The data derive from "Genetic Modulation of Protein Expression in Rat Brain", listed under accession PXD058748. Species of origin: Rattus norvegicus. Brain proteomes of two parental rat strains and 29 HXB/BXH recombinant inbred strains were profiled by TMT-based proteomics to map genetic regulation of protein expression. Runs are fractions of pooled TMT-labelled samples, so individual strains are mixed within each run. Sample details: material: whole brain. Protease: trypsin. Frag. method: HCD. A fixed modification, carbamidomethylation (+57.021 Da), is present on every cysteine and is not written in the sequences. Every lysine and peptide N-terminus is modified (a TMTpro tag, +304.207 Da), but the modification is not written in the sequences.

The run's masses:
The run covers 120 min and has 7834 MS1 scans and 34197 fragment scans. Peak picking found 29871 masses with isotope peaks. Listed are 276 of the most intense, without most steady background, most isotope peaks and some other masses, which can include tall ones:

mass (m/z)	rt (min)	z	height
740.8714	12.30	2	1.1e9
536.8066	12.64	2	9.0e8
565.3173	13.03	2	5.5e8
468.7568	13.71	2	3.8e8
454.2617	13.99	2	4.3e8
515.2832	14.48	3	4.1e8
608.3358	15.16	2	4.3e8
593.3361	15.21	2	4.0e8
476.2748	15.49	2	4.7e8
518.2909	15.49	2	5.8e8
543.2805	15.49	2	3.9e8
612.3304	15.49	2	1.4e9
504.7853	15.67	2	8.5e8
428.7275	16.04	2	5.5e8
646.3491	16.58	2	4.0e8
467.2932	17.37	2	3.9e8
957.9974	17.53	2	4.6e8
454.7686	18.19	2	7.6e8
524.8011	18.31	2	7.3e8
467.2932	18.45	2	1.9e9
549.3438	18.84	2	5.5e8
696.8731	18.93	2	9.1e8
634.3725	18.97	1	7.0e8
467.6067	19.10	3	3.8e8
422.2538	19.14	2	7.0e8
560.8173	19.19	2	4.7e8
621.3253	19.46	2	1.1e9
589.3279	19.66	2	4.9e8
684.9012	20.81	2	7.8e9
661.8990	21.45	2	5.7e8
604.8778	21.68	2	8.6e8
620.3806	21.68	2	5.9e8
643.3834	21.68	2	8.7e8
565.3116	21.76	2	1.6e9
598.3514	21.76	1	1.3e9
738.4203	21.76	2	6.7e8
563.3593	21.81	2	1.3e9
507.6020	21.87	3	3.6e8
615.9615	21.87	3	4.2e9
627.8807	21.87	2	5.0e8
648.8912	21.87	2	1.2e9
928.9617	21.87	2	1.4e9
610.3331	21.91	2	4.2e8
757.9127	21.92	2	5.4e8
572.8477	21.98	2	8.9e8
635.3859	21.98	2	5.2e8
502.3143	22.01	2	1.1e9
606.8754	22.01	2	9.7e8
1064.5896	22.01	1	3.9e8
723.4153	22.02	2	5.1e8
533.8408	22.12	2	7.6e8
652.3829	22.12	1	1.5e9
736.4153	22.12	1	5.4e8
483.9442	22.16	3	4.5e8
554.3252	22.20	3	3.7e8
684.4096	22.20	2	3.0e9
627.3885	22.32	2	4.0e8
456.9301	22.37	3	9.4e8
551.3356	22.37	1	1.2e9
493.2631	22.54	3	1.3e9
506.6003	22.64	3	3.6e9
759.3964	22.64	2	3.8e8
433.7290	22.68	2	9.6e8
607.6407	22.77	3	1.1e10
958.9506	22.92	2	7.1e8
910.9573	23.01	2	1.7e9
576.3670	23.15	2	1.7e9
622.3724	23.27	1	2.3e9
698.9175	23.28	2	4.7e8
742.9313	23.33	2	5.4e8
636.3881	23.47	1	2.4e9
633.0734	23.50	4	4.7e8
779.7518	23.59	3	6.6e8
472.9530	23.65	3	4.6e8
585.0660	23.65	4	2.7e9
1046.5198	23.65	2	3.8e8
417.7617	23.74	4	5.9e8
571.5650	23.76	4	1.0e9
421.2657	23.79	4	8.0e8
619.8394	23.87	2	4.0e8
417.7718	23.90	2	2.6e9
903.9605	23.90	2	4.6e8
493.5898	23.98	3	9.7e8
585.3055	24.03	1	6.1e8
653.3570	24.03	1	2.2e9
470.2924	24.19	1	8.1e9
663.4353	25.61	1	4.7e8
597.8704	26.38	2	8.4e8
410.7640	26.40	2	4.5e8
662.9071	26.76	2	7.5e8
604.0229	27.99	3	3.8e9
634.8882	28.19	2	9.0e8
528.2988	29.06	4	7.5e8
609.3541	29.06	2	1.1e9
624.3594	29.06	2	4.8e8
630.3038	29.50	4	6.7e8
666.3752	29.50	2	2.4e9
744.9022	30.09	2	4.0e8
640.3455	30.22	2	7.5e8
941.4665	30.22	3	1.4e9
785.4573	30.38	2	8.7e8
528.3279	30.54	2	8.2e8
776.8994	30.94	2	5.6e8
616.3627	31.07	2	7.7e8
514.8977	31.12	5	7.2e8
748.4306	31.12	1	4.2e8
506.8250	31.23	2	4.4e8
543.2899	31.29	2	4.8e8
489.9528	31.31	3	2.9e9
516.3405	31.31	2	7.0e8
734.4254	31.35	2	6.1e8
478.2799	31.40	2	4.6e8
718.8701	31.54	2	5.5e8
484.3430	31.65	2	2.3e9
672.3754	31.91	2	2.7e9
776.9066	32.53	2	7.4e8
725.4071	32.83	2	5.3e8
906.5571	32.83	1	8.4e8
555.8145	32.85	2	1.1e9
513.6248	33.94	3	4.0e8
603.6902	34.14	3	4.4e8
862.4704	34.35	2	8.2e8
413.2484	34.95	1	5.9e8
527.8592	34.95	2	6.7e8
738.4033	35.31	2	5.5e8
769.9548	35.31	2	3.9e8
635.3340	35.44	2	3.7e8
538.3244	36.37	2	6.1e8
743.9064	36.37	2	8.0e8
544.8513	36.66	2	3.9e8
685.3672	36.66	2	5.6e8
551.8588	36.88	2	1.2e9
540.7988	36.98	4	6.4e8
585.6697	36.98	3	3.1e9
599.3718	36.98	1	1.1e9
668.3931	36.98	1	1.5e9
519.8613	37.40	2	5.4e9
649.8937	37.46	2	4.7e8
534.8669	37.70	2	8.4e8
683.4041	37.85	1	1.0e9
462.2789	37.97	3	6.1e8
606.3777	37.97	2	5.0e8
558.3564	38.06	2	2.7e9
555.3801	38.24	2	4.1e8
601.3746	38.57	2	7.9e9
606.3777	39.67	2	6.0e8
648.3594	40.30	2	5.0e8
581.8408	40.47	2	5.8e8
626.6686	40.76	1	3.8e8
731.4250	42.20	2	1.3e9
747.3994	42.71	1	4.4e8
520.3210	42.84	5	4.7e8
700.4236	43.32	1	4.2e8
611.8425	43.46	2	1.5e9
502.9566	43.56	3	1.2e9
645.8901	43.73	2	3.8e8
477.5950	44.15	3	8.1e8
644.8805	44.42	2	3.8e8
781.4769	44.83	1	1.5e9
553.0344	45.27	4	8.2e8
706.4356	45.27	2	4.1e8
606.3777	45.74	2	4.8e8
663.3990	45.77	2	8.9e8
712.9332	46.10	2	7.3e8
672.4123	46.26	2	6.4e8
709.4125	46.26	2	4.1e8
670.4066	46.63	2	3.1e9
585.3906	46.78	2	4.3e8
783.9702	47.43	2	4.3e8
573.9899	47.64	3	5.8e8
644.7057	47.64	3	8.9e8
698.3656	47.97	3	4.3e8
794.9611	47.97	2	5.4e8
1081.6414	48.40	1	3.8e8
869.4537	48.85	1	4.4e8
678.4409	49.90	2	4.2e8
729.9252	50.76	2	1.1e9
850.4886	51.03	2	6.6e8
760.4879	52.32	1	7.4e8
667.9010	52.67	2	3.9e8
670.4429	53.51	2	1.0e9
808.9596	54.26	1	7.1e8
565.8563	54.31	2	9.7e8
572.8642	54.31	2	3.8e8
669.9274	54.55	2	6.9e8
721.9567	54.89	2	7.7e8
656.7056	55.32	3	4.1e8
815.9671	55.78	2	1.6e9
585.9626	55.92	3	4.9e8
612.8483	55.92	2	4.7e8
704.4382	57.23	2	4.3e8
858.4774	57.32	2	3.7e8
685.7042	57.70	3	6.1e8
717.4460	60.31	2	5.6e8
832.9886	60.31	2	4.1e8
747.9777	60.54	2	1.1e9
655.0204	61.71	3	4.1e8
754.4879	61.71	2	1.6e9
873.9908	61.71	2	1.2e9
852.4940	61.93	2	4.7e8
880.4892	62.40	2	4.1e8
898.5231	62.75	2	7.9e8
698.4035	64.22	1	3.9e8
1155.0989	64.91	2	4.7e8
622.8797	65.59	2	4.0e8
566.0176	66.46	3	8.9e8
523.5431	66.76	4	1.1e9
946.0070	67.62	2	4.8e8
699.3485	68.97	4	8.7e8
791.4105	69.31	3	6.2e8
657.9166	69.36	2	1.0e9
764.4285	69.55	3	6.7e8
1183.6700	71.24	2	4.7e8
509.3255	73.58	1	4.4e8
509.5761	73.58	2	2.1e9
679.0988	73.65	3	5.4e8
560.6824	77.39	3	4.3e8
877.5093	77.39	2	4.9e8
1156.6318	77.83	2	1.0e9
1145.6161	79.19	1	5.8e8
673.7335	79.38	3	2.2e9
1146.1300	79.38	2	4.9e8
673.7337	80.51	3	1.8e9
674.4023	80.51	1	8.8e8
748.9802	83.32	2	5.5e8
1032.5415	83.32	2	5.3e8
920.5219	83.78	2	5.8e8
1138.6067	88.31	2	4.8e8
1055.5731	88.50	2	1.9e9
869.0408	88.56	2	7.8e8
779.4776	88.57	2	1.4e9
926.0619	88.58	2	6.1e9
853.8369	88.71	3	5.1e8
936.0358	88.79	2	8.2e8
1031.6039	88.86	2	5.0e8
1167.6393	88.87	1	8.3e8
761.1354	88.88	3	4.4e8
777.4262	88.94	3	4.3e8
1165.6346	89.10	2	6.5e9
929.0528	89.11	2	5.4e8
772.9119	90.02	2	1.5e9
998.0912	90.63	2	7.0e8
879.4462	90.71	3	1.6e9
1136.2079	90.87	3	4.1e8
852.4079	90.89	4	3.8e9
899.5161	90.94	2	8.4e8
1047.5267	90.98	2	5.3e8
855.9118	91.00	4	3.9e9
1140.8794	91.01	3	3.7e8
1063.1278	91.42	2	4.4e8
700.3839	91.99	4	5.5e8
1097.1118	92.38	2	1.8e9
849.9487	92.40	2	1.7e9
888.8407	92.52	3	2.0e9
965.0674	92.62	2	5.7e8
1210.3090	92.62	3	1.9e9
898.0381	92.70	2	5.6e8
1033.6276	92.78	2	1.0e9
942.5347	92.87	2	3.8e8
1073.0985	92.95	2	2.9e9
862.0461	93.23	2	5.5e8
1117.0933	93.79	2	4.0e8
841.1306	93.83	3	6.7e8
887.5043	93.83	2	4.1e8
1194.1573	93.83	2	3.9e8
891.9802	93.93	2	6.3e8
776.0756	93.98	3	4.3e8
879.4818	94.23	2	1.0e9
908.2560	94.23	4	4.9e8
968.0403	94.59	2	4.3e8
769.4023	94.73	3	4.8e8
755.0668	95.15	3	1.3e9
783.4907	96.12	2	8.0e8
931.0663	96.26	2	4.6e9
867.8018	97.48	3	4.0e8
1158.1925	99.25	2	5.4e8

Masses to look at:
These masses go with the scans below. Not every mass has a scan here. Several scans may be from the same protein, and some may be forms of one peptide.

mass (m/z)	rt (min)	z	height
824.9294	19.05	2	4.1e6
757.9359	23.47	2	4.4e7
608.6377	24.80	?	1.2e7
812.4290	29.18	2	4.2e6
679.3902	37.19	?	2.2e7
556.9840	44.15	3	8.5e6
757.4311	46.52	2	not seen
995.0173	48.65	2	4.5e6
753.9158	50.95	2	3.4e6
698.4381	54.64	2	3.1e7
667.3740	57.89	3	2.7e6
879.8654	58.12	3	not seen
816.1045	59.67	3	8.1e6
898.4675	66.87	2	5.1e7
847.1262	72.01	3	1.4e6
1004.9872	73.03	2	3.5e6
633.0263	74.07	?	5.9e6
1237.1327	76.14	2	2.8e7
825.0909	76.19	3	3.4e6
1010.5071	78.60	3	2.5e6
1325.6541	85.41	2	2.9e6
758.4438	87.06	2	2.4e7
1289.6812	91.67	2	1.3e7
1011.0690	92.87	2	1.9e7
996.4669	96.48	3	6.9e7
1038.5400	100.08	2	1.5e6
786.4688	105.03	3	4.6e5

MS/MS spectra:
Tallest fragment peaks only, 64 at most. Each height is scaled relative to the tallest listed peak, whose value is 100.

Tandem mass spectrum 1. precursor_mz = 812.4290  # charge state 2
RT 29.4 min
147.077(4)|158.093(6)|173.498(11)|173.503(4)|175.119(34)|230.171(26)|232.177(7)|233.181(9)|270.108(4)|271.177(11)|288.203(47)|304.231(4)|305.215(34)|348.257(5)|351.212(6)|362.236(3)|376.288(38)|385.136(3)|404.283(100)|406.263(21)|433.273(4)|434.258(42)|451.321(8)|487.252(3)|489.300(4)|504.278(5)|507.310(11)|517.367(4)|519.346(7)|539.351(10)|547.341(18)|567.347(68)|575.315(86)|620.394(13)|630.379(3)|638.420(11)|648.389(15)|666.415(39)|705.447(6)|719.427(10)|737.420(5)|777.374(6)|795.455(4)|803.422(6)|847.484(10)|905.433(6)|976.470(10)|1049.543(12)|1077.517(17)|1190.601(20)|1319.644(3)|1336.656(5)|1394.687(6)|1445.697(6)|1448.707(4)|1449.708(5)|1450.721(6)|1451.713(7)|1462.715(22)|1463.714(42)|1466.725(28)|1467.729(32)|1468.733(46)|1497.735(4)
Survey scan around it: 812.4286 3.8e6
Peptide call: EITAQSDASEIR
Match confidence: firm, 99%
Source protein: Circadian locomoter output cycles protein kaput (Clock, Q9WVS9)
Assigned peaks: y1-NH3 = 158.09, y1 = 175.12, y2-NH3 = 271.18, y2 = 288.20, intact tag = 305.22, a1 = 406.26, b1 = 434.26, y4-NH3 = 487.25, y4 = 504.28, a2 = 519.35, b2 = 547.34, y5 = 575.32, a3 = 620.39, b3-H2O = 630.38, b3 = 648.39, b4 = 719.43, y7 = 777.37, p-H2O 2+ = 803.42, b5 = 847.48, y8 = 905.43, y9 = 976.47, b7 = 1049.54, y10 = 1077.52, y11 = 1190.60, b10 = 1336.66

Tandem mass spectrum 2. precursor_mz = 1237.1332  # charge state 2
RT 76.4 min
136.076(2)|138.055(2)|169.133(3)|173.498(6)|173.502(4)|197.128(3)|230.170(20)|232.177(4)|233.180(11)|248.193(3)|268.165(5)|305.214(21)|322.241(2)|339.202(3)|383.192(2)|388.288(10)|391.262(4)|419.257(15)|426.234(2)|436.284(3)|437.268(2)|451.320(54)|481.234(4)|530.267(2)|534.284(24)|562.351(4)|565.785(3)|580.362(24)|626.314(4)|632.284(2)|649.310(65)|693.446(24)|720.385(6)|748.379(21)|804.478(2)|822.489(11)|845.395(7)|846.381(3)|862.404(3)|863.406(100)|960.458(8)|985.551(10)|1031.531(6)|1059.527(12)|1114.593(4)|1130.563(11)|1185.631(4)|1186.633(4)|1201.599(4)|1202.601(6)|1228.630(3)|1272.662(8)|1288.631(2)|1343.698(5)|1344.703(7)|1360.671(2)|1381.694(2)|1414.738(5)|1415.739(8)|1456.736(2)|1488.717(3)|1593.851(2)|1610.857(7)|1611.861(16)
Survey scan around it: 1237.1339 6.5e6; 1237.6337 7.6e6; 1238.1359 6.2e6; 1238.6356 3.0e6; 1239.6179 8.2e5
Peptide call: NDDVDPVAASAEYELEK
Match confidence: firm, 99%
Source protein: Neurabin-1 (Ppp1r9a, O35867)
Assigned peaks: immonium Y = 136.08, int PV-CO = 169.13, int PV = 197.13, int PVA = 268.17, intact tag = 305.21, int PVAA = 339.20, int DPVA = 383.19, a1 = 391.26, b1 = 419.26, int PVAAS = 426.23, y1 = 451.32, b2 = 534.28, y2-H2O = 562.35, y2 = 580.36, b3-NH3 = 632.28, b3 = 649.31, y3 = 693.45, a4 = 720.39, b4 = 748.38, y4-H2O = 804.48, y4 = 822.49, b5-H2O = 845.40, b5-NH3 = 846.38, b5 = 863.41, b6 = 960.46, y5 = 985.55, a7 = 1031.53, b7 = 1059.53, y6 = 1114.59, b8 = 1130.56, y7 = 1185.63, y7 isotope = 1186.63, b9 = 1201.60, b9 isotope = 1202.60, y8 = 1272.66, b10 = 1288.63, y9 = 1343.70, y9 isotope = 1344.70, y10 = 1414.74, y10 isotope = 1415.74, b12 = 1488.72, y12 = 1610.86

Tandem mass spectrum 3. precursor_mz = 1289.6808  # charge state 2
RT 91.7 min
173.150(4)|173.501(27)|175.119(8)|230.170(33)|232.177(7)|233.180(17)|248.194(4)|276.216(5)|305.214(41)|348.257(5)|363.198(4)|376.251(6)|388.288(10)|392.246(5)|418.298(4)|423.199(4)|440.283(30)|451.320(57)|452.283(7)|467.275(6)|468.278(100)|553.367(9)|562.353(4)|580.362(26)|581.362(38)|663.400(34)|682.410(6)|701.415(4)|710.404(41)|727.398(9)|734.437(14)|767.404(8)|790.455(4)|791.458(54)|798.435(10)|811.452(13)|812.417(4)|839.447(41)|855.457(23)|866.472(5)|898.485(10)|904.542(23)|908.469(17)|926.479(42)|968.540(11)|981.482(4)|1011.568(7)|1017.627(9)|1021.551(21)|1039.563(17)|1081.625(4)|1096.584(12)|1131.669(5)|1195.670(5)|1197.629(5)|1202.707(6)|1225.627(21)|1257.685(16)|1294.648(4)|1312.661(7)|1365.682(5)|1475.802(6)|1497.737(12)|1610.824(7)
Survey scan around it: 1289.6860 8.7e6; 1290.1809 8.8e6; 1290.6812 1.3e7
Peptide call: YIEESIGESANLLGAM(+15.99)EK
Match confidence: firm, 99%
Source protein: Vesicular glutamate transporter 2 (Slc17a6, Q9JI12)
Assigned peaks: intact tag = 305.21, a1 = 440.28, y1 = 451.32, b1 = 468.28, a2 = 553.37, y2-H2O = 562.35, y2 = 580.36, b2 = 581.36, y3-CH4SO = 663.40, a3 = 682.41, b3 = 710.40, y3 = 727.40, y4-CH4SO = 734.44, y5-CH4SO = 791.46, y4 = 798.44, a4 = 811.45, b4 = 839.45, y5 = 855.46, a5 = 898.49, y6-CH4SO = 904.54, b5-H2O = 908.47, b5 = 926.48, y6 = 968.54, a6 = 1011.57, y7-CH4SO = 1017.63, b6-H2O = 1021.55, b6 = 1039.56, y7 = 1081.63, b7 = 1096.58, y8-CH4SO = 1131.67, y8 = 1195.67, a8 = 1197.63, y9-CH4SO = 1202.71, b8 = 1225.63, p-CH4SO 2+ = 1257.69, b9-H2O = 1294.65, b9 = 1312.66, b10-H2O = 1365.68, y12-CH4SO = 1475.80, b11 = 1497.74, b12 = 1610.82

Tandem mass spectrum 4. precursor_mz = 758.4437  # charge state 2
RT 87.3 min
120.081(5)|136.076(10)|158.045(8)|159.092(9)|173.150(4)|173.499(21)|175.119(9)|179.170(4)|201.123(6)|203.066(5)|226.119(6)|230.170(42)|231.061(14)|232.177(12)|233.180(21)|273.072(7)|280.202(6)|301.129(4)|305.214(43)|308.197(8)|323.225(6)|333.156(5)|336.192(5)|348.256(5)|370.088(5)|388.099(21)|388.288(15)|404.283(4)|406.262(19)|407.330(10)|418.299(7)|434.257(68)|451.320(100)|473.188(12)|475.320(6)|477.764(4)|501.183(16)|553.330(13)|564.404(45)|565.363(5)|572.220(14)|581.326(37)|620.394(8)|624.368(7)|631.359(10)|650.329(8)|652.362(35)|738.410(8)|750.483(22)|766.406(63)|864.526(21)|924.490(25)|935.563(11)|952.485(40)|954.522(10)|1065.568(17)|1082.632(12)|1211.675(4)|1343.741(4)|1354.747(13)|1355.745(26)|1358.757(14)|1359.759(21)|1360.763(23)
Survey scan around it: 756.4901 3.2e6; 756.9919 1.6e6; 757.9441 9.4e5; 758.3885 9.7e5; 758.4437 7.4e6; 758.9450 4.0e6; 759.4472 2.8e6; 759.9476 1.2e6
Peptide call: EFANWLK
Match confidence: firm, 99%
Source protein: Urea transporter 1 (Slc14a1, P97689)
Assigned peaks: immonium F = 120.08, immonium W = 159.09, int NW = 301.13, intact tag = 305.21, int FAN = 333.16, a1 = 406.26, b1 = 434.26, y1 = 451.32, a2 = 553.33, y2 = 564.40, b2 = 581.33, a3 = 624.37, b3 = 652.36, a4 = 738.41, y3 = 750.48, b4 = 766.41, y4 = 864.53, a5 = 924.49, y5 = 935.56, b5 = 952.49, b6 = 1065.57, y6 = 1082.63

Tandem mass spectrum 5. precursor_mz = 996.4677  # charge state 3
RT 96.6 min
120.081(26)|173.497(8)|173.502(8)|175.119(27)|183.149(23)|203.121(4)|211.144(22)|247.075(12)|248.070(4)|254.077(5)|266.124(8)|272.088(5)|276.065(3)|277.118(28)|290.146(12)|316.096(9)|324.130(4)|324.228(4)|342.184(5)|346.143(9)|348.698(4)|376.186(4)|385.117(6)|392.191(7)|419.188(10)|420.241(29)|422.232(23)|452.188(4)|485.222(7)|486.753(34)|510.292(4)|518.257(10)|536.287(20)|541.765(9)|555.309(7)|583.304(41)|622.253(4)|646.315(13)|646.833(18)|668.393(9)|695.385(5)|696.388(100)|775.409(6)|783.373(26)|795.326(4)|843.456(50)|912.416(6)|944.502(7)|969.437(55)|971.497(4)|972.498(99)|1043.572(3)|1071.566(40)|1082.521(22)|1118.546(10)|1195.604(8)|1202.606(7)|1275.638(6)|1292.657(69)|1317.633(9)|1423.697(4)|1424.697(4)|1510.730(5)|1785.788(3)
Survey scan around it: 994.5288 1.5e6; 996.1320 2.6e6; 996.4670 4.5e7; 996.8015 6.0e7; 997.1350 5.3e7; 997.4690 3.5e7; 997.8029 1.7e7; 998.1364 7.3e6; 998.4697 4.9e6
Peptide call: DYIFEVMDCSMPLIGEHQVEDR
Match confidence: firm, 99%
Source protein: Synapsin-2 (Syn2, Q63537)
Assigned peaks: immonium F = 120.08, y1 = 175.12, int PL-CO = 183.15, int PL = 211.14, int MD = 247.08, int CS = 248.07, int HQ = 266.12, int DC = 276.07, int FE = 277.12, y2 = 290.15, int GEH = 324.13, int PLI = 324.23, int MPL = 342.18, int VMD = 346.14, int FEV = 376.19, y6 2+ = 392.19, y3 = 419.19, b1 = 420.24, int GEHQ = 452.19, y8 2+ = 485.22, int PLIGE = 510.29, y4 = 518.26, y9 2+ = 541.77, a2 = 555.31, b2 = 583.30, y5 = 646.32, y11 2+ = 646.83, a3 = 668.39, b3 = 696.39, y6 = 783.37, b4 = 843.46, y7 = 912.42, a5 = 944.50, y8 = 969.44, b5 = 972.50, a6 = 1043.57, b6 = 1071.57, y9 = 1082.52, y10 = 1195.60, b7 = 1202.61, y11-NH3 = 1275.64, y11 = 1292.66, b8 = 1317.63, y12 = 1423.70, y12 isotope = 1424.70, y13 = 1510.73, y15 = 1785.79

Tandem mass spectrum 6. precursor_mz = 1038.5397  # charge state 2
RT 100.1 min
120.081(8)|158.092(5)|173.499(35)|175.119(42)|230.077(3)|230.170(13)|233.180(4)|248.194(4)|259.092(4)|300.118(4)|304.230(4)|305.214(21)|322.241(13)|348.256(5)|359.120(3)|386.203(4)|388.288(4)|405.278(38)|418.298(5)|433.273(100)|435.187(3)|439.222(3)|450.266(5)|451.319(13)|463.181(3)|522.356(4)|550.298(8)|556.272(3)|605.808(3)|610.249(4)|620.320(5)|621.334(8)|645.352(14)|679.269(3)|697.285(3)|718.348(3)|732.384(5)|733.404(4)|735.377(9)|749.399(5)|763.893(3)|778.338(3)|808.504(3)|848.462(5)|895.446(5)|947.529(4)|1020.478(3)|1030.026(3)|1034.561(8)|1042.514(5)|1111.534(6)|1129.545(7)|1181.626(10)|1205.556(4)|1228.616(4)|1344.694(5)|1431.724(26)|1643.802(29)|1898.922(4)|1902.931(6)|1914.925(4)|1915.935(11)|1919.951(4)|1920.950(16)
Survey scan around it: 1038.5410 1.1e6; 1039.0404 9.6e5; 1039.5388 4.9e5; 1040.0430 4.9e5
Peptide call: QPDSYFSVLNAFLDR
Match confidence: firm, 99%
Source protein: Cysteine protease ATG4B (Atg4b, A0A0G2QC33)
Assigned peaks: immonium F = 120.08, y1-NH3 = 158.09, y1 = 175.12, int PDS = 300.12, intact tag = 305.21, y3-NH3 = 386.20, a1 = 405.28, b1 = 433.27, int PDSY = 463.18, y4 = 550.30, int PDSYF = 610.25, y5 = 621.33, b3 = 645.35, int PDSYFS = 697.29, y6-NH3 = 718.35, b4 = 732.38, y6 = 735.38, y7 = 848.46, b5 = 895.45, y8 = 947.53, p-NH3 2+ = 1030.03, y9 = 1034.56, b6 = 1042.51, b7-H2O = 1111.53, b7 = 1129.55, y10 = 1181.63, b8 = 1228.62, y11 = 1344.69, y12 = 1431.72, y14 = 1643.80

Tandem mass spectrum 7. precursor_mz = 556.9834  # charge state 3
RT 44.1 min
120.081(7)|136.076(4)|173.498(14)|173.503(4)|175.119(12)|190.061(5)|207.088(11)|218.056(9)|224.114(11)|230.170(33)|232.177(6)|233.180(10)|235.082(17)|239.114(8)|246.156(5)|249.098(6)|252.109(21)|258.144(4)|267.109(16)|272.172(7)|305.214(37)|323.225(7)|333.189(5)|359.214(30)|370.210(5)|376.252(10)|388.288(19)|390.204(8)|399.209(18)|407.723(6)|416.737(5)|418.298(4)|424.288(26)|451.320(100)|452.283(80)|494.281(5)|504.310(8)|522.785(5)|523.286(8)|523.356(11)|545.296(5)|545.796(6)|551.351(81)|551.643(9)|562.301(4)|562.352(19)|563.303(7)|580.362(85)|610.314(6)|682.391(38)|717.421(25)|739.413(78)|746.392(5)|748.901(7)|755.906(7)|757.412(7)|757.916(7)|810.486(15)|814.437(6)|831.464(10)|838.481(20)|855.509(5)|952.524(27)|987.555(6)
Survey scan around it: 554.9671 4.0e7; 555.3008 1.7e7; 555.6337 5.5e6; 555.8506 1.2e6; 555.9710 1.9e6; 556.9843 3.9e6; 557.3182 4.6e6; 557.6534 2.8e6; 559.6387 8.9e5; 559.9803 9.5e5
Peptide call: FVMGVNHEK
Match confidence: firm, 99%
Source protein: Glyceraldehyde-3-phosphate dehydrogenase (Gapdh, P04797)
Assigned peaks: immonium F = 120.08, int NH-CO = 224.11, int HE-CO = 239.11, int HE-H2O = 249.10, int NH = 252.11, int HE = 267.11, intact tag = 305.21, y3 2+ = 359.21, y4-NH3 2+ = 407.72, a1 = 424.29, y1 = 451.32, b1 = 452.28, y6 2+ = 494.28, a2 = 523.36, b7 2+ = 545.30, b7 2+ isotope = 545.80, b2 = 551.35, y2-H2O = 562.35, y2 = 580.36, b3 = 682.39, y3 = 717.42, b4 = 739.41, a5 = 810.49, y4-NH3 = 814.44, y4 = 831.46, b5 = 838.48, b6 = 952.52, y6 = 987.56

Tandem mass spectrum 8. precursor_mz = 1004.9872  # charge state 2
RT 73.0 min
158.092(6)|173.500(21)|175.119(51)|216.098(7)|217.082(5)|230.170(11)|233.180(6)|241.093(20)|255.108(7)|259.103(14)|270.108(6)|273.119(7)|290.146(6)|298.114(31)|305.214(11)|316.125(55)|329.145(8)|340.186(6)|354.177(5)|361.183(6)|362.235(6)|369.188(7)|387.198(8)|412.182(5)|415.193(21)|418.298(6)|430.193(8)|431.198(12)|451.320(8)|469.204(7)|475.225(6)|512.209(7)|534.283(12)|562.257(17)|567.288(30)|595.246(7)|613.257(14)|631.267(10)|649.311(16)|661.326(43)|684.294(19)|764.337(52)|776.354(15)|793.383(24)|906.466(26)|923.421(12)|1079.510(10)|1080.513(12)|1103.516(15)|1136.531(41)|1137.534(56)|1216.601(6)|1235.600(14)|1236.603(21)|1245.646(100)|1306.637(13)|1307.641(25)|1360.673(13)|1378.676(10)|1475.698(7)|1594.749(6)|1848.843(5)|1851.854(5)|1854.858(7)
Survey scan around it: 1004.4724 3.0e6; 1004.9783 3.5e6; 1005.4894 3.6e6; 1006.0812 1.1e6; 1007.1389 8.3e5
Peptide call: GGDDDPLELPEGTSFR
Match confidence: firm, 99%
Source protein: Purine-rich element-binding protein gamma (Purg, A6IVT5)
Assigned peaks: y1-NH3 = 158.09, y1 = 175.12, intact tag = 305.21, int PLE = 340.19, b1 = 362.24, b3 = 534.28, y5 = 567.29, b4 = 649.31, b5 = 764.34, y7-NH3 = 776.35, y7 = 793.38, y8 = 906.47, b8 = 1103.52, b9 = 1216.60, y11 = 1245.65, y12 = 1360.67, y13 = 1475.70

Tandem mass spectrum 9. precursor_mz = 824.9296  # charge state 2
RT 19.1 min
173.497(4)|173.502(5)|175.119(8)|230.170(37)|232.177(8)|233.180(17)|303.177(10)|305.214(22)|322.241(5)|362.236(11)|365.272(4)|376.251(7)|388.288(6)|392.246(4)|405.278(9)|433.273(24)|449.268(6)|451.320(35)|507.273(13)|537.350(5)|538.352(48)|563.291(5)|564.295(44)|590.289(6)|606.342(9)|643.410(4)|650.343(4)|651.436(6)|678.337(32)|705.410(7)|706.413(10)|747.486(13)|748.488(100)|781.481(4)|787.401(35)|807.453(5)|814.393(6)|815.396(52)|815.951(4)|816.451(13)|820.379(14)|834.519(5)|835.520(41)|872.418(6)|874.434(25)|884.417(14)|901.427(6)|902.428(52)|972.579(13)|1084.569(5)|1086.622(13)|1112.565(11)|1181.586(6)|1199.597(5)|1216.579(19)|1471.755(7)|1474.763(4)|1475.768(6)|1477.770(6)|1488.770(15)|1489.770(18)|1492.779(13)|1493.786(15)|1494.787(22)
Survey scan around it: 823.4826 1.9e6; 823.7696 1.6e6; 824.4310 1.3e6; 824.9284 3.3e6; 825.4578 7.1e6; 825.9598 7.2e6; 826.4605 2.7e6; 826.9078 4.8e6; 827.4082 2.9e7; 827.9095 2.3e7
Peptide call: QPIADTEASEQR
Match confidence: good, 90%
Source protein: Nucleoporin NUP188 (Nup188, F1LRC6)
Assigned peaks: y1 = 175.12, y2 = 303.18, intact tag = 305.21, a1 = 405.28, b1 = 433.27, y5 = 590.29, b3 = 643.41, y7 = 820.38, y11 = 1216.58

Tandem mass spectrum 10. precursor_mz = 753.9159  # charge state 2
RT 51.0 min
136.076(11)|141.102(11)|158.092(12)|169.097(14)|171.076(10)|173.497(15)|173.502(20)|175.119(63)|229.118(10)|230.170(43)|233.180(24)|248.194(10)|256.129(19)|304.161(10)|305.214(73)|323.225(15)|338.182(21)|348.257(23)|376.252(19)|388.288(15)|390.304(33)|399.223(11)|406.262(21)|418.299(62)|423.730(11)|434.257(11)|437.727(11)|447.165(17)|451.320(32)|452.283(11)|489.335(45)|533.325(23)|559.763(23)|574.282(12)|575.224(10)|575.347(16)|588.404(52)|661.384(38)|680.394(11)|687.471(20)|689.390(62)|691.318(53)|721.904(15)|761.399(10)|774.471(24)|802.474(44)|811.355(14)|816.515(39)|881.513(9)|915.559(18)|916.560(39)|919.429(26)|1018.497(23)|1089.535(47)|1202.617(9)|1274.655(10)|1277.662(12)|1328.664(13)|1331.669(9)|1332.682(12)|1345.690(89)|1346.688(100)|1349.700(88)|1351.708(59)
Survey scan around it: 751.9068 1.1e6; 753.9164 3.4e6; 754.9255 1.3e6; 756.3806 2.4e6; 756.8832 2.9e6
Peptide call: LAVVEVQCER
Match confidence: firm, 99%
Source protein: HECT domain E3 ubiquitin protein ligase 4 (Hectd4, A0A8I5ZZM0)
Assigned peaks: y1-NH3 = 158.09, y1 = 175.12, y2 = 304.16, intact tag = 305.21, a1 = 390.30, int AVVE = 399.22, b1 = 418.30, y3-NH3 = 447.17, b2 = 489.34, y4-NH3 = 575.22, b3 = 588.40, b4 = 687.47, y5 = 691.32, b5 = 816.52, y7 = 919.43, y8 = 1018.50, y9 = 1089.54

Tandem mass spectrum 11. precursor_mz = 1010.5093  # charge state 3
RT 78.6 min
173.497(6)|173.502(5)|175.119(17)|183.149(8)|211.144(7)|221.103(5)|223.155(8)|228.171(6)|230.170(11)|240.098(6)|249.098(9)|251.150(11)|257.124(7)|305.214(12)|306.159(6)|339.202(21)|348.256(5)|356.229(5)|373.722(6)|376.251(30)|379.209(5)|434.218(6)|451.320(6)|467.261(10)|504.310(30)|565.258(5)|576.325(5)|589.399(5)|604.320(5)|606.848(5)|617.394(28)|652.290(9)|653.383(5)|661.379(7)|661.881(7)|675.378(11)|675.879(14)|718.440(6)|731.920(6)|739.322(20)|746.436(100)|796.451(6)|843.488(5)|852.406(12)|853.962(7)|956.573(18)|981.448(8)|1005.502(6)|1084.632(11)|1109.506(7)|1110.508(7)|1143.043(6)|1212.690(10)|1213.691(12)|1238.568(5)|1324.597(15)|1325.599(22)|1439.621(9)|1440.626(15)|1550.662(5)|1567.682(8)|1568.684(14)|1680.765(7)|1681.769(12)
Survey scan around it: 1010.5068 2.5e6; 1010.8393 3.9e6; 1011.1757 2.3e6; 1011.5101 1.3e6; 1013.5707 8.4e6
Peptide call: AQLEPLQQHLQDSQQEISSMQMR
Match confidence: firm, 99%
Source protein: Epidermal growth factor receptor pathway substrate 15 (Eps15, A0A8I5YC99)
Assigned peaks: y1 = 175.12, int PL-CO = 183.15, int PL = 211.14, int HL-CO = 223.16, int HL = 251.15, int QQ = 257.12, intact tag = 305.21, y2 = 306.16, int PLQ = 339.20, a1 = 348.26, b1 = 376.25, int QHL = 379.21, y3 = 434.22, int PLQQ = 467.26, b2 = 504.31, y4 = 565.26, a3 = 589.40, int PLQQH = 604.32, b3 = 617.39, y5 = 652.29, b9 2+ = 675.38, b9 2+ isotope = 675.88, a4 = 718.44, b10 2+ = 731.92, y6 = 739.32, b4 = 746.44, b5 = 843.49, y7 = 852.41, b6 = 956.57, y8 = 981.45, b7 = 1084.63, y9 = 1109.51, y9 isotope = 1110.51, b8 = 1212.69, b8 isotope = 1213.69, y11 = 1324.60, y11 isotope = 1325.60, y12 = 1439.62, y12 isotope = 1440.63, y13-NH3 = 1550.66, y13 = 1567.68, y13 isotope = 1568.68, y14 = 1680.77, y14 isotope = 1681.77

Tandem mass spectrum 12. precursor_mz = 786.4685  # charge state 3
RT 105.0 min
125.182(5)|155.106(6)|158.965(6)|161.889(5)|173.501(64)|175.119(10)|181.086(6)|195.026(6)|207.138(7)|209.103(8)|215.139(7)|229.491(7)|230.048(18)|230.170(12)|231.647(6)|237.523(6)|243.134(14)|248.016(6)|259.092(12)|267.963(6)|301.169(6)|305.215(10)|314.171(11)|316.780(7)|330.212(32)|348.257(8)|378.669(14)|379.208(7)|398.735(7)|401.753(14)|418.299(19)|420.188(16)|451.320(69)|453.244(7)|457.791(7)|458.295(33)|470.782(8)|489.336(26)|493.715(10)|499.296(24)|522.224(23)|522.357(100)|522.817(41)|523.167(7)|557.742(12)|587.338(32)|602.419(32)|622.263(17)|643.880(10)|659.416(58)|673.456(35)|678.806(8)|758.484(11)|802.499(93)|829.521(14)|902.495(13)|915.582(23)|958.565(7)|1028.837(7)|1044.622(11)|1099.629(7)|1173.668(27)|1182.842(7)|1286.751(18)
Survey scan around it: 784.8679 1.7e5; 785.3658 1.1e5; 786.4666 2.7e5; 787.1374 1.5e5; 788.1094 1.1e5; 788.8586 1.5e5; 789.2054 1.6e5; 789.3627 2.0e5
Peptide call: LALAELEELLEAVHAK
Match confidence: firm, 99%
Source protein: SZT2 subunit of KICSTOR complex (Szt2, D3ZUQ8)
Assigned peaks: int HA = 209.10, int EL-CO = 215.14, int EL = 243.13, int EE = 259.09, intact tag = 305.22, int LAE = 314.17, y3 2+ = 330.21, int AVHA = 379.21, b1 = 418.30, y1 = 451.32, y6-H2O 2+ = 470.78, b2 = 489.34, y2 = 522.36, b3 = 602.42, y3 = 659.42, b4 = 673.46, y4 = 758.48, b5 = 802.50, y5 = 829.52, b6 = 915.58, y6 = 958.57, b7 = 1044.62, b8 = 1173.67, b9 = 1286.75

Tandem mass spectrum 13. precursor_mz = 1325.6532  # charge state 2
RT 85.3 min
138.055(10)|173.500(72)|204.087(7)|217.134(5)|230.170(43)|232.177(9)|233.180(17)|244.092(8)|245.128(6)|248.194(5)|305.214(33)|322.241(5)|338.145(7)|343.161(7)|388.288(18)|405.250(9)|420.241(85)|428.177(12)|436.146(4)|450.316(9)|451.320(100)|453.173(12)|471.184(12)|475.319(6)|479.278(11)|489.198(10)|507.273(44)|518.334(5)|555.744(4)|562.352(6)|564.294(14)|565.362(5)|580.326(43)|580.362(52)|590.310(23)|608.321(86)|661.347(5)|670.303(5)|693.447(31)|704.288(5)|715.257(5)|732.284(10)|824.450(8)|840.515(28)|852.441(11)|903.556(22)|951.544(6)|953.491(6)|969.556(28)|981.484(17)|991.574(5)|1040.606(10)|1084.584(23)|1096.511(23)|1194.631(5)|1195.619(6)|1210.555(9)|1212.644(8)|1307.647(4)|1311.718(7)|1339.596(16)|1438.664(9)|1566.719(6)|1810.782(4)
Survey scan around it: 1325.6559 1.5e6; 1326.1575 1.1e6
Peptide call: DSTPFEDNEVQDEFLEK
Match confidence: firm, 99%
Source protein: Tyrosine-protein kinase BAZ1B (Baz1b, A6J0E2)
Assigned peaks: int PF-CO = 217.13, int NE = 244.09, int PF = 245.13, intact tag = 305.21, int NEV = 343.16, b1 = 420.24, y1 = 451.32, a2 = 479.28, int PFED = 489.20, b2 = 507.27, y2-H2O = 562.35, a3 = 580.33, y2 = 580.36, b3-H2O = 590.31, b3 = 608.32, y3 = 693.45, int PFEDNE = 732.28, a5 = 824.45, y4 = 840.52, b5 = 852.44, y5-H2O = 951.54, a6 = 953.49, y5 = 969.56, b6 = 981.48, y6 = 1084.58, b7 = 1096.51, y7-H2O = 1194.63, y7-NH3 = 1195.62, b8 = 1210.56, y7 = 1212.64, y8 = 1311.72, b9 = 1339.60, b10 = 1438.66, b11 = 1566.72, b13 = 1810.78

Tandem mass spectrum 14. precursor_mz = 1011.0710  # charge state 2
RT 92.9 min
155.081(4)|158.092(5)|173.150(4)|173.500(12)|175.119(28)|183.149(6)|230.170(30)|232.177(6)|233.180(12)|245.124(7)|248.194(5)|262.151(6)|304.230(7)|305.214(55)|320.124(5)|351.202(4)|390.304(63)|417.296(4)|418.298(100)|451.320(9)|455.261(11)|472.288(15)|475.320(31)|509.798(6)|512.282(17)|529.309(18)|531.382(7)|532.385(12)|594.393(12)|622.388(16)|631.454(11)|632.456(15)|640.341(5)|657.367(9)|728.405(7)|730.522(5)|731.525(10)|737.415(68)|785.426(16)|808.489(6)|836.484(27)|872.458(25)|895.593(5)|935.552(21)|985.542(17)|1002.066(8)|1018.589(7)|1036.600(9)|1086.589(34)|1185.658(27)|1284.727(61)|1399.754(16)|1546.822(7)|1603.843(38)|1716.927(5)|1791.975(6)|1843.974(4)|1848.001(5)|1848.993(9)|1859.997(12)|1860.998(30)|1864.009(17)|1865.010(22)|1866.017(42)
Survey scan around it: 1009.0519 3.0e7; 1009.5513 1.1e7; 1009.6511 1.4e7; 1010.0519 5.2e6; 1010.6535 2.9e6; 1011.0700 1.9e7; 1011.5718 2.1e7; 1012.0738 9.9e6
Peptide call: IGFDVVTLSGAQGPLSR
Match confidence: firm, 99%
Source protein: Nucleoside-triphosphatase, cancer-related (Ntpcr, A0A8I6GIM3)
Assigned peaks: int GP = 155.08, y1-NH3 = 158.09, y1 = 175.12, y2-NH3 = 245.12, y2 = 262.15, intact tag = 305.21, int GFD = 320.12, a1 = 390.30, b1 = 418.30, y4-NH3 = 455.26, y4 = 472.29, b2 = 475.32, y5-NH3 = 512.28, y5 = 529.31, a3 = 594.39, b3 = 622.39, y6-NH3 = 640.34, y6 = 657.37, y7 = 728.41, b4 = 737.42, y8 = 785.43, a5 = 808.49, b5 = 836.48, y9 = 872.46, b6 = 935.55, y10 = 985.54, p-H2O 2+ = 1002.07, b7-H2O = 1018.59, b7 = 1036.60, y11 = 1086.59, y12 = 1185.66, y13 = 1284.73, y14 = 1399.75, y15 = 1546.82, y16 = 1603.84

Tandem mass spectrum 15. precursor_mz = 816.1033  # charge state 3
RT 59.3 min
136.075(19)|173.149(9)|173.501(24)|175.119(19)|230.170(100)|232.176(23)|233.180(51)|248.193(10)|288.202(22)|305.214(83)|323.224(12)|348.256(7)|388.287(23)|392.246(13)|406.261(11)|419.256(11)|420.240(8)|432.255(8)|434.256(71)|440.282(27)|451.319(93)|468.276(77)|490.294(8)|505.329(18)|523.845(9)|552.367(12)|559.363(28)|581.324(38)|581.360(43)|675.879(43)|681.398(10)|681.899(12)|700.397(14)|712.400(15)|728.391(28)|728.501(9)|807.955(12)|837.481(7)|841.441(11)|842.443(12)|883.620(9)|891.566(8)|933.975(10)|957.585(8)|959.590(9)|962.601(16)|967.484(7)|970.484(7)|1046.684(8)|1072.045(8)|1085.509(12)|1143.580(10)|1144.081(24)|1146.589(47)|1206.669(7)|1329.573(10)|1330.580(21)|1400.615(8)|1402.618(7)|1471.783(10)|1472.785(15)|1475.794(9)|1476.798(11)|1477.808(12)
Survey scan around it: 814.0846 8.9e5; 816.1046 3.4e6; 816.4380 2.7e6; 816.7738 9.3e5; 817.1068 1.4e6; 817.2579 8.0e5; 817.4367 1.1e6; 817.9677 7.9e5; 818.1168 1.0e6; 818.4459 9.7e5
Peptide call: YLMEEDEDAYKK
Match confidence: firm, 99%
Source protein: Large ribosomal subunit protein uL18 (Rpl5, P09895)
Assigned peaks: immonium Y = 136.08, intact tag = 305.21, a1 = 440.28, y1 = 451.32, b1 = 468.28, y3 2+ = 523.85, y4 2+ = 559.36, b2 = 581.36, y6 2+ = 681.40, y6 2+ isotope = 681.90, b3 = 712.40, b4 = 841.44, y2 = 883.62, b5 = 970.48, y3 = 1046.68, b6 = 1085.51, b8 = 1329.57, b9 = 1400.62

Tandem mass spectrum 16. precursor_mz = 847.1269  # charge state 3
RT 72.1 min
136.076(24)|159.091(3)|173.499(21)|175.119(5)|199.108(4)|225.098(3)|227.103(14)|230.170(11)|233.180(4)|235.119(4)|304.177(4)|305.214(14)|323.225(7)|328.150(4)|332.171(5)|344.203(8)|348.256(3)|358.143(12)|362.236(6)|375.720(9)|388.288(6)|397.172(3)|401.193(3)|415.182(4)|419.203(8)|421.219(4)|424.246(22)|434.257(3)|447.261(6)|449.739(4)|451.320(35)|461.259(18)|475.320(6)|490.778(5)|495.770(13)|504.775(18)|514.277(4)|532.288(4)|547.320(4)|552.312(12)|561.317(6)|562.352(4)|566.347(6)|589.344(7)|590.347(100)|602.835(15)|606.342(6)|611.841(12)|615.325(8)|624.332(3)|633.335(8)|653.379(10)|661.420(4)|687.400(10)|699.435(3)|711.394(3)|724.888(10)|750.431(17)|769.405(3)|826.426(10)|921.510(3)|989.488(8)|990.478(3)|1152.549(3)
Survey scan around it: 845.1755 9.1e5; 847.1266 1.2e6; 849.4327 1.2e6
Peptide call: GIDPPHSLTPEMIPPSDK
Match confidence: firm, 99%
Source protein: Epidermal growth factor receptor pathway substrate 15 (Eps15, A0A8I5YC99)
Assigned peaks: int TP = 199.11, int HS = 225.10, int PE = 227.10, int PH = 235.12, intact tag = 305.21, int TPE = 328.15, int PPH = 332.17, int PEM = 358.14, b1 = 362.24, y4 2+ = 375.72, int PPSD = 397.17, int PPHS = 419.20, y5 2+ = 424.25, y1 = 451.32, b6 2+ = 461.26, b2 = 475.32, b7-H2O 2+ = 495.77, b7 2+ = 504.78, int PPHSL = 532.29, b8-H2O 2+ = 552.31, b8 2+ = 561.32, a3 = 562.35, y2 = 566.35, b3 = 590.35, b9-H2O 2+ = 602.84, b9 2+ = 611.84, int PPHSLT = 633.34, y3 = 653.38, b4 = 687.40, b11 2+ = 724.89, y4 = 750.43, b6 = 921.51

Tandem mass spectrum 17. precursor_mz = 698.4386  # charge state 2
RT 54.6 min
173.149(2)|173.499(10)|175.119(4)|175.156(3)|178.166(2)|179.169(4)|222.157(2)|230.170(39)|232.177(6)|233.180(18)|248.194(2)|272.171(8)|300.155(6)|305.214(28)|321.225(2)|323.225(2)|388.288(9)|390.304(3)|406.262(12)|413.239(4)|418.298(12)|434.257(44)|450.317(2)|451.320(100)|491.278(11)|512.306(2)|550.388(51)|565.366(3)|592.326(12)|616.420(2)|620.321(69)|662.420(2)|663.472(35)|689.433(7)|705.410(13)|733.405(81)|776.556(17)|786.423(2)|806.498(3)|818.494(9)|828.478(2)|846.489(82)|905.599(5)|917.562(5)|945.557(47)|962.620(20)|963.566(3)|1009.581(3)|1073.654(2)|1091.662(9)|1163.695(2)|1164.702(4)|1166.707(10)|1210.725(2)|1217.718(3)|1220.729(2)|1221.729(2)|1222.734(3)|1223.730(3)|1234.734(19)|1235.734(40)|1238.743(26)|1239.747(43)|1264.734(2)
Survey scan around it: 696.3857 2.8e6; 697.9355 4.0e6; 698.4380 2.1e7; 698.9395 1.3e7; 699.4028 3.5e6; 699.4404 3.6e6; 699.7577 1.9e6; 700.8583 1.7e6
Peptide call: EGELLVK
Match confidence: firm, 98%
Source protein: Acyl-CoA synthetase family member 3 (Acsf3, D3ZUX7)
Assigned peaks: int GEL = 300.16, intact tag = 305.21, a1 = 406.26, int GELL = 413.24, b1 = 434.26, y1 = 451.32, b2 = 491.28, y2 = 550.39, a3 = 592.33, b3 = 620.32, y3 = 663.47, p-H2O 2+ = 689.43, a4 = 705.41, b4 = 733.41, y4 = 776.56, a5 = 818.49, b5-H2O = 828.48, b5 = 846.49, y5 = 905.60, a6 = 917.56, b6 = 945.56, y6 = 962.62

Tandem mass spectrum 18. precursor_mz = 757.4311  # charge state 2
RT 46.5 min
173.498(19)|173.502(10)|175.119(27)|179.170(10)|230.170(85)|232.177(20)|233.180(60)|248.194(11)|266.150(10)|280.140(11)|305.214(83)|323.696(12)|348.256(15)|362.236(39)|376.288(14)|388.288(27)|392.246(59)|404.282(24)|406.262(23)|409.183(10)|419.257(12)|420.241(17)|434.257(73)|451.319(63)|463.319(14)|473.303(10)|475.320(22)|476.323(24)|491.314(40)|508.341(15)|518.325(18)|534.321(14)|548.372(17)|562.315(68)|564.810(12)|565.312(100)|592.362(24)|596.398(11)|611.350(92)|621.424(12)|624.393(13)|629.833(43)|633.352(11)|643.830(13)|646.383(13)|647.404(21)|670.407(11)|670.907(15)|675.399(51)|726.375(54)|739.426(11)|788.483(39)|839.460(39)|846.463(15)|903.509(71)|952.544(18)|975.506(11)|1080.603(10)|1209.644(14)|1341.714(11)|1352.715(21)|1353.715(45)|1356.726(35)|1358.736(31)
Peptide call: EQLLDCK
Match confidence: firm, 99%
Source protein: E3 SUMO-protein ligase RanBP2 (Ranbp2, A0A8I5YC36)
Assigned peaks: intact tag = 305.21, a1 = 406.26, b1 = 434.26, y1 = 451.32, a2 = 534.32, b2 = 562.32, y2 = 611.35, a3 = 647.40, b3 = 675.40, y3 = 726.38, b4 = 788.48, y4 = 839.46, b5 = 903.51, y5 = 952.54, y6 = 1080.60

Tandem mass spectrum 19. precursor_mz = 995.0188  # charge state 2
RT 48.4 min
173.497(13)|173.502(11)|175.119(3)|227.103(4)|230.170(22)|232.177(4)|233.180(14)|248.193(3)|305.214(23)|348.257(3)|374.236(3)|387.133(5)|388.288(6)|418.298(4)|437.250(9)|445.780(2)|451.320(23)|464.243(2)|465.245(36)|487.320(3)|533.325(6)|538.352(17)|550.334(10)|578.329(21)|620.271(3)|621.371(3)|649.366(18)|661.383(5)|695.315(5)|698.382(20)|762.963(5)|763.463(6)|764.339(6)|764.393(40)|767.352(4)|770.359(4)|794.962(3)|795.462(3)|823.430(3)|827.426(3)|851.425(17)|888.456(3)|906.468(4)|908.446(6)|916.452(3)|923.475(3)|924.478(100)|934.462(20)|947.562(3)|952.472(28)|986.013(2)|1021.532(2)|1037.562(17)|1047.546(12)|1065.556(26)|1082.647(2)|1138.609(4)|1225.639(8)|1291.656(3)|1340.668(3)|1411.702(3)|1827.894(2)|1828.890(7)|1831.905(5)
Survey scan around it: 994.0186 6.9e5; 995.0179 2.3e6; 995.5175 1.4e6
Peptide call: CLADSTLPECSK
Match confidence: firm, 99%
Source protein: Afamin (Afm, P36953)
Assigned peaks: int PE = 227.10, intact tag = 305.21, int PEC = 387.13, a1 = 437.25, y1 = 451.32, b1 = 465.25, y2 = 538.35, a2 = 550.33, b2 = 578.33, a3 = 621.37, b3 = 649.37, y3 = 698.38, b4 = 764.39, a5 = 823.43, y4 = 827.43, b5 = 851.43, y5-H2O = 906.47, y5 = 924.48, b6-H2O = 934.46, b6 = 952.47, p-H2O 2+ = 986.01, y6 = 1037.56, b7-H2O = 1047.55, b7 = 1065.56, y7 = 1138.61, y8 = 1225.64, b9 = 1291.66, y9 = 1340.67, y10 = 1411.70

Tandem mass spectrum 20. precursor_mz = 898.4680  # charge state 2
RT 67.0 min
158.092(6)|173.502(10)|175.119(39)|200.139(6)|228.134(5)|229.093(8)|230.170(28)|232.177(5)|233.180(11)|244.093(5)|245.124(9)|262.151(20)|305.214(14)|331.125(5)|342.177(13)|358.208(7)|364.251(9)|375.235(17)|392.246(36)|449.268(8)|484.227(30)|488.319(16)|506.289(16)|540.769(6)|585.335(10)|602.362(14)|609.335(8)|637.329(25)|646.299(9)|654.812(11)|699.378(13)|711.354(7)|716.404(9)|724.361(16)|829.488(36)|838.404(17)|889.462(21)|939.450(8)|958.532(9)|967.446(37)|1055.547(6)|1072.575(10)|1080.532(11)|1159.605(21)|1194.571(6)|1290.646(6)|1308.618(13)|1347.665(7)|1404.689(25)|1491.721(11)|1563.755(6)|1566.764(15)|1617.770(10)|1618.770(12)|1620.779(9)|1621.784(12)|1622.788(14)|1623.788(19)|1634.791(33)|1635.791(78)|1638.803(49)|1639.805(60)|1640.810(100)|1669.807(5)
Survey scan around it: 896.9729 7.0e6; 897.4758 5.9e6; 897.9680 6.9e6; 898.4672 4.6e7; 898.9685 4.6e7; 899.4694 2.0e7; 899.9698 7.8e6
Peptide call: SGGMSNELNNIISR
Match confidence: firm, 99%
Source protein: ATP-citrate synthase (Acly, P16638)
Assigned peaks: y1-NH3 = 158.09, y1 = 175.12, int LN-CO = 200.14, int LN = 228.13, int NN = 229.09, int NE = 244.09, y2-NH3 = 245.12, y2 = 262.15, intact tag = 305.21, int SNE = 331.13, int LNN = 342.18, y3-NH3 = 358.21, a1 = 364.25, y3 = 375.24, b1 = 392.25, b2 = 449.27, y4 = 488.32, b3 = 506.29, y5-NH3 = 585.34, y5 = 602.36, a4 = 609.34, b4 = 637.33, y6-NH3 = 699.38, y6 = 716.40, b5 = 724.36, y7 = 829.49, b6 = 838.40, p-H2O 2+ = 889.46, a7 = 939.45, y8 = 958.53, b7 = 967.45, y9-NH3 = 1055.55, y9 = 1072.58, b8 = 1080.53, y10 = 1159.61, b9 = 1194.57, y11 = 1290.65, b10 = 1308.62, y12 = 1347.67, y13 = 1404.69

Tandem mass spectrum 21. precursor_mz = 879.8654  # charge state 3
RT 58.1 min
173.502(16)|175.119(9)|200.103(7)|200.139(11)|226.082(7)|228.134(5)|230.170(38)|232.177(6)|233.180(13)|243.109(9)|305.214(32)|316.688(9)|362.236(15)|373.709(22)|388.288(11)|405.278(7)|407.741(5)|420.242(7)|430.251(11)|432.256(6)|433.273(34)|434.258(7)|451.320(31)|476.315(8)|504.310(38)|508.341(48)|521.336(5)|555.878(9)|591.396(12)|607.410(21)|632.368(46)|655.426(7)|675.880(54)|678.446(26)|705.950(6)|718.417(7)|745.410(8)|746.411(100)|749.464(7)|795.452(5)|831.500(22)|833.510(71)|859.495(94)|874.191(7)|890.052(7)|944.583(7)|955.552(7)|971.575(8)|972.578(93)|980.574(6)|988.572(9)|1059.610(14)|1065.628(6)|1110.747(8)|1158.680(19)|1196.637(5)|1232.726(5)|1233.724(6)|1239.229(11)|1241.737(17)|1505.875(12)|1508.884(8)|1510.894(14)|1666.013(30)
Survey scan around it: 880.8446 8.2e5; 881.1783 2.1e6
Peptide call: GAAQNIIPASTGAAKAVGK
Match confidence: firm, 99%
Source protein: Glyceraldehyde-3-phosphate dehydrogenase (Gapdh, P04797)
Assigned peaks: int AQ = 200.10, int NI-CO = 200.14, int NI = 228.13, int QN = 243.11, intact tag = 305.21, b1 = 362.24, a2 = 405.28, b2 = 433.27, y1 = 451.32, a3 = 476.32, b3 = 504.31, y2 = 508.34, y5 2+ = 555.88, y6 2+ = 591.40, y3 = 607.41, b4 = 632.37, y8 2+ = 655.43, y4 = 678.45, y9 2+ = 705.95, a5 = 718.42, b5 = 746.41, y10 2+ = 749.46, a6 = 831.50, y12 2+ = 833.51, b6 = 859.50, p-NH3 3+ = 874.19, y13 2+ = 890.05, a7 = 944.58, b7-NH3 = 955.55, b15-H2O 2+ = 971.58, b7 = 972.58, b15 2+ = 980.57, b17 2+ = 1065.63, y5 = 1110.75, y12 = 1666.01

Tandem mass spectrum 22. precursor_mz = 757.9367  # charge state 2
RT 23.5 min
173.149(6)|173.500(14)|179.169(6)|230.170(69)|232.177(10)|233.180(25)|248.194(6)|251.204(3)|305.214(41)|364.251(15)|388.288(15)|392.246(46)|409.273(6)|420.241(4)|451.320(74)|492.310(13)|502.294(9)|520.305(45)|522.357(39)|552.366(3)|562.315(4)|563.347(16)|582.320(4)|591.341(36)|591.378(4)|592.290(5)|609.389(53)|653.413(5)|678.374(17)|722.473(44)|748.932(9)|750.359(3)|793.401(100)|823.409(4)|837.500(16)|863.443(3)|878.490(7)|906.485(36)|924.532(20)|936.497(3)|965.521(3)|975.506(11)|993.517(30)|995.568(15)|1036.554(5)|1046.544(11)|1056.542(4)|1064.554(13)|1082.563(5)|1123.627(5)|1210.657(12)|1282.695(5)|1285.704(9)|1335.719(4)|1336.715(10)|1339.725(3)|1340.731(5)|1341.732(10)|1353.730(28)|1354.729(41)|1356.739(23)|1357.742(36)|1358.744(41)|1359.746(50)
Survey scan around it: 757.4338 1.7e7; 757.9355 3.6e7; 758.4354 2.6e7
Peptide call: SQASDLSAK
Match confidence: firm, 99%
Source protein: Arf-GAP with SH3 domain, ANK repeat and PH domain-containing protein 1 (Asap1, Q1AAU6)
Assigned peaks: intact tag = 305.21, a1 = 364.25, b1 = 392.25, y1 = 451.32, a2 = 492.31, b2-H2O = 502.29, b2 = 520.31, y2 = 522.36, y8 2+ = 562.32, a3 = 563.35, b3 = 591.34, y3-H2O = 591.38, y3 = 609.39, b4 = 678.37, y4 = 722.47, p-H2O 2+ = 748.93, b5 = 793.40, y5 = 837.50, a6 = 878.49, b6 = 906.49, y6 = 924.53, a7 = 965.52, b7-H2O = 975.51, b7 = 993.52, y7 = 995.57, a8 = 1036.55, b8-H2O = 1046.54, b8 = 1064.55, y8 = 1123.63

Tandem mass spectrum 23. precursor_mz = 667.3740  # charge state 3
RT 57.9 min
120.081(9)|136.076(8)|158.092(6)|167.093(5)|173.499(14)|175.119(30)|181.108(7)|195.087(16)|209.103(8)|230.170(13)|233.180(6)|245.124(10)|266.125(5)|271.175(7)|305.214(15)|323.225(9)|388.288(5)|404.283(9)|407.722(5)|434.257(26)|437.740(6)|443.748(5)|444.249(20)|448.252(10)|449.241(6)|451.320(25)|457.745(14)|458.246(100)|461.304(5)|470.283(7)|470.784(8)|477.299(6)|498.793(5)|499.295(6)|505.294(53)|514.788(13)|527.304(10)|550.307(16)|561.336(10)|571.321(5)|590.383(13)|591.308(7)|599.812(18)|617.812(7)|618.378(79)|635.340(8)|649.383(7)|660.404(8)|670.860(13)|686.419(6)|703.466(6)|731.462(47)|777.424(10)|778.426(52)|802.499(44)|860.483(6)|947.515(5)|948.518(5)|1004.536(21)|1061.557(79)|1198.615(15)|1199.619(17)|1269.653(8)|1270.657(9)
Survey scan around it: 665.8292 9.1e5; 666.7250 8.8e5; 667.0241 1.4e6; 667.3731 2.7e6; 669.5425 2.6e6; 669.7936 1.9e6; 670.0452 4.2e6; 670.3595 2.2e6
Peptide call: EAILAHGGSEAVLSVSR
Match confidence: firm, 99%
Source protein: Semaphorin-6B (Sema6b, O70141)
Assigned peaks: y1-NH3 = 158.09, int HG-CO = 167.09, y1 = 175.12, int AH-CO = 181.11, int HG = 195.09, int AH = 209.10, y2-NH3 = 245.12, int AHG = 266.13, intact tag = 305.21, b1 = 434.26, y4 = 448.25, b6 2+ = 470.28, b6 2+ isotope = 470.78, a2 = 477.30, b7 2+ = 498.79, b7 2+ isotope = 499.30, b2 = 505.29, b8 2+ = 527.30, y5 = 561.34, a3 = 590.38, y12 2+ = 599.81, b3 = 618.38, b10 2+ = 635.34, y6 = 660.40, b11 2+ = 670.86, a4 = 703.47, b4 = 731.46, b5 = 802.50, y8 = 860.48, y9 = 947.52, y9 isotope = 948.52, y10 = 1004.54, y11 = 1061.56, y12 = 1198.62, y12 isotope = 1199.62

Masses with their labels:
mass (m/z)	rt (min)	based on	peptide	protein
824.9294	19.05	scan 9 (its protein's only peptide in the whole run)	QPIADTEASEQR	Nup188 (rests on one peptide)
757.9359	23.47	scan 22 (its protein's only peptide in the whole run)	SQASDLSAK	Asap1 (rests on one peptide)
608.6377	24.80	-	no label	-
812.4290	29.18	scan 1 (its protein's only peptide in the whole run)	EITAQSDASEIR	Clock (rests on one peptide)
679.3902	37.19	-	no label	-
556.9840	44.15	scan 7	FVMGVNHEK	Gapdh
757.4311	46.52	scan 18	EQLLDCK	Ranbp2
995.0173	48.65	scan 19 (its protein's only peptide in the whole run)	CLADSTLPECSK	Afm (rests on one peptide)
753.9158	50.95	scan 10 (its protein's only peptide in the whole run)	LAVVEVQCER	Hectd4 (rests on one peptide)
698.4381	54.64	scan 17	EGELLVK	Acsf3
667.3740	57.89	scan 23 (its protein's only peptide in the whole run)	EAILAHGGSEAVLSVSR	Sema6b (rests on one peptide)
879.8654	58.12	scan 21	GAAQNIIPASTGAAKAVGK	Gapdh
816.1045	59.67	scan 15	YLMEEDEDAYKK	Rpl5
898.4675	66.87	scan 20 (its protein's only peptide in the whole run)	SGGMSNELNNIISR	Acly (rests on one peptide)
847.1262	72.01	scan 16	GIDPPHSLTPEMIPPSDK	Eps15
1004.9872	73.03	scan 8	GGDDDPLELPEGTSFR	Purg
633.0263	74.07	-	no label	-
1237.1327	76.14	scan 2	NDDVDPVAASAEYELEK	Ppp1r9a
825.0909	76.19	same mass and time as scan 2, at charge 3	NDDVDPVAASAEYELEK	Ppp1r9a
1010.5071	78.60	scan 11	AQLEPLQQHLQDSQQEISSMQMR	Eps15
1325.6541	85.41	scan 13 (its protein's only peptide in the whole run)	DSTPFEDNEVQDEFLEK	Baz1b (rests on one peptide)
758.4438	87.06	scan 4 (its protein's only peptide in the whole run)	EFANWLK	Slc14a1 (rests on one peptide)
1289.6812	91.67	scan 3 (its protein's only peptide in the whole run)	YIEESIGESANLLGAM(+15.99)EK	Slc17a6 (rests on one peptide)
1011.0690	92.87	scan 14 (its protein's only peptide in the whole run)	IGFDVVTLSGAQGPLSR	Ntpcr (rests on one peptide)
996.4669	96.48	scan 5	DYIFEVMDCSMPLIGEHQVEDR	Syn2
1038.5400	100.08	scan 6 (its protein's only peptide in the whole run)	QPDSYFSVLNAFLDR	Atg4b (rests on one peptide)
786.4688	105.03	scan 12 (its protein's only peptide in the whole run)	LALAELEELLEAVHAK	Szt2 (rests on one peptide)

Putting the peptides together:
- Scans 7 and 21: 2 peptides of Glyceraldehyde-3-phosphate dehydrogenase (Gapdh, P04797). These scans cover residues 129-137 and 199-217 of its 333 residues.
- Scans 11 and 16: 2 peptides of Epidermal growth factor receptor pathway substrate 15 (Eps15, A0A8I5YC99). These scans cover residues 332-349 and 509-531 of its 933 residues.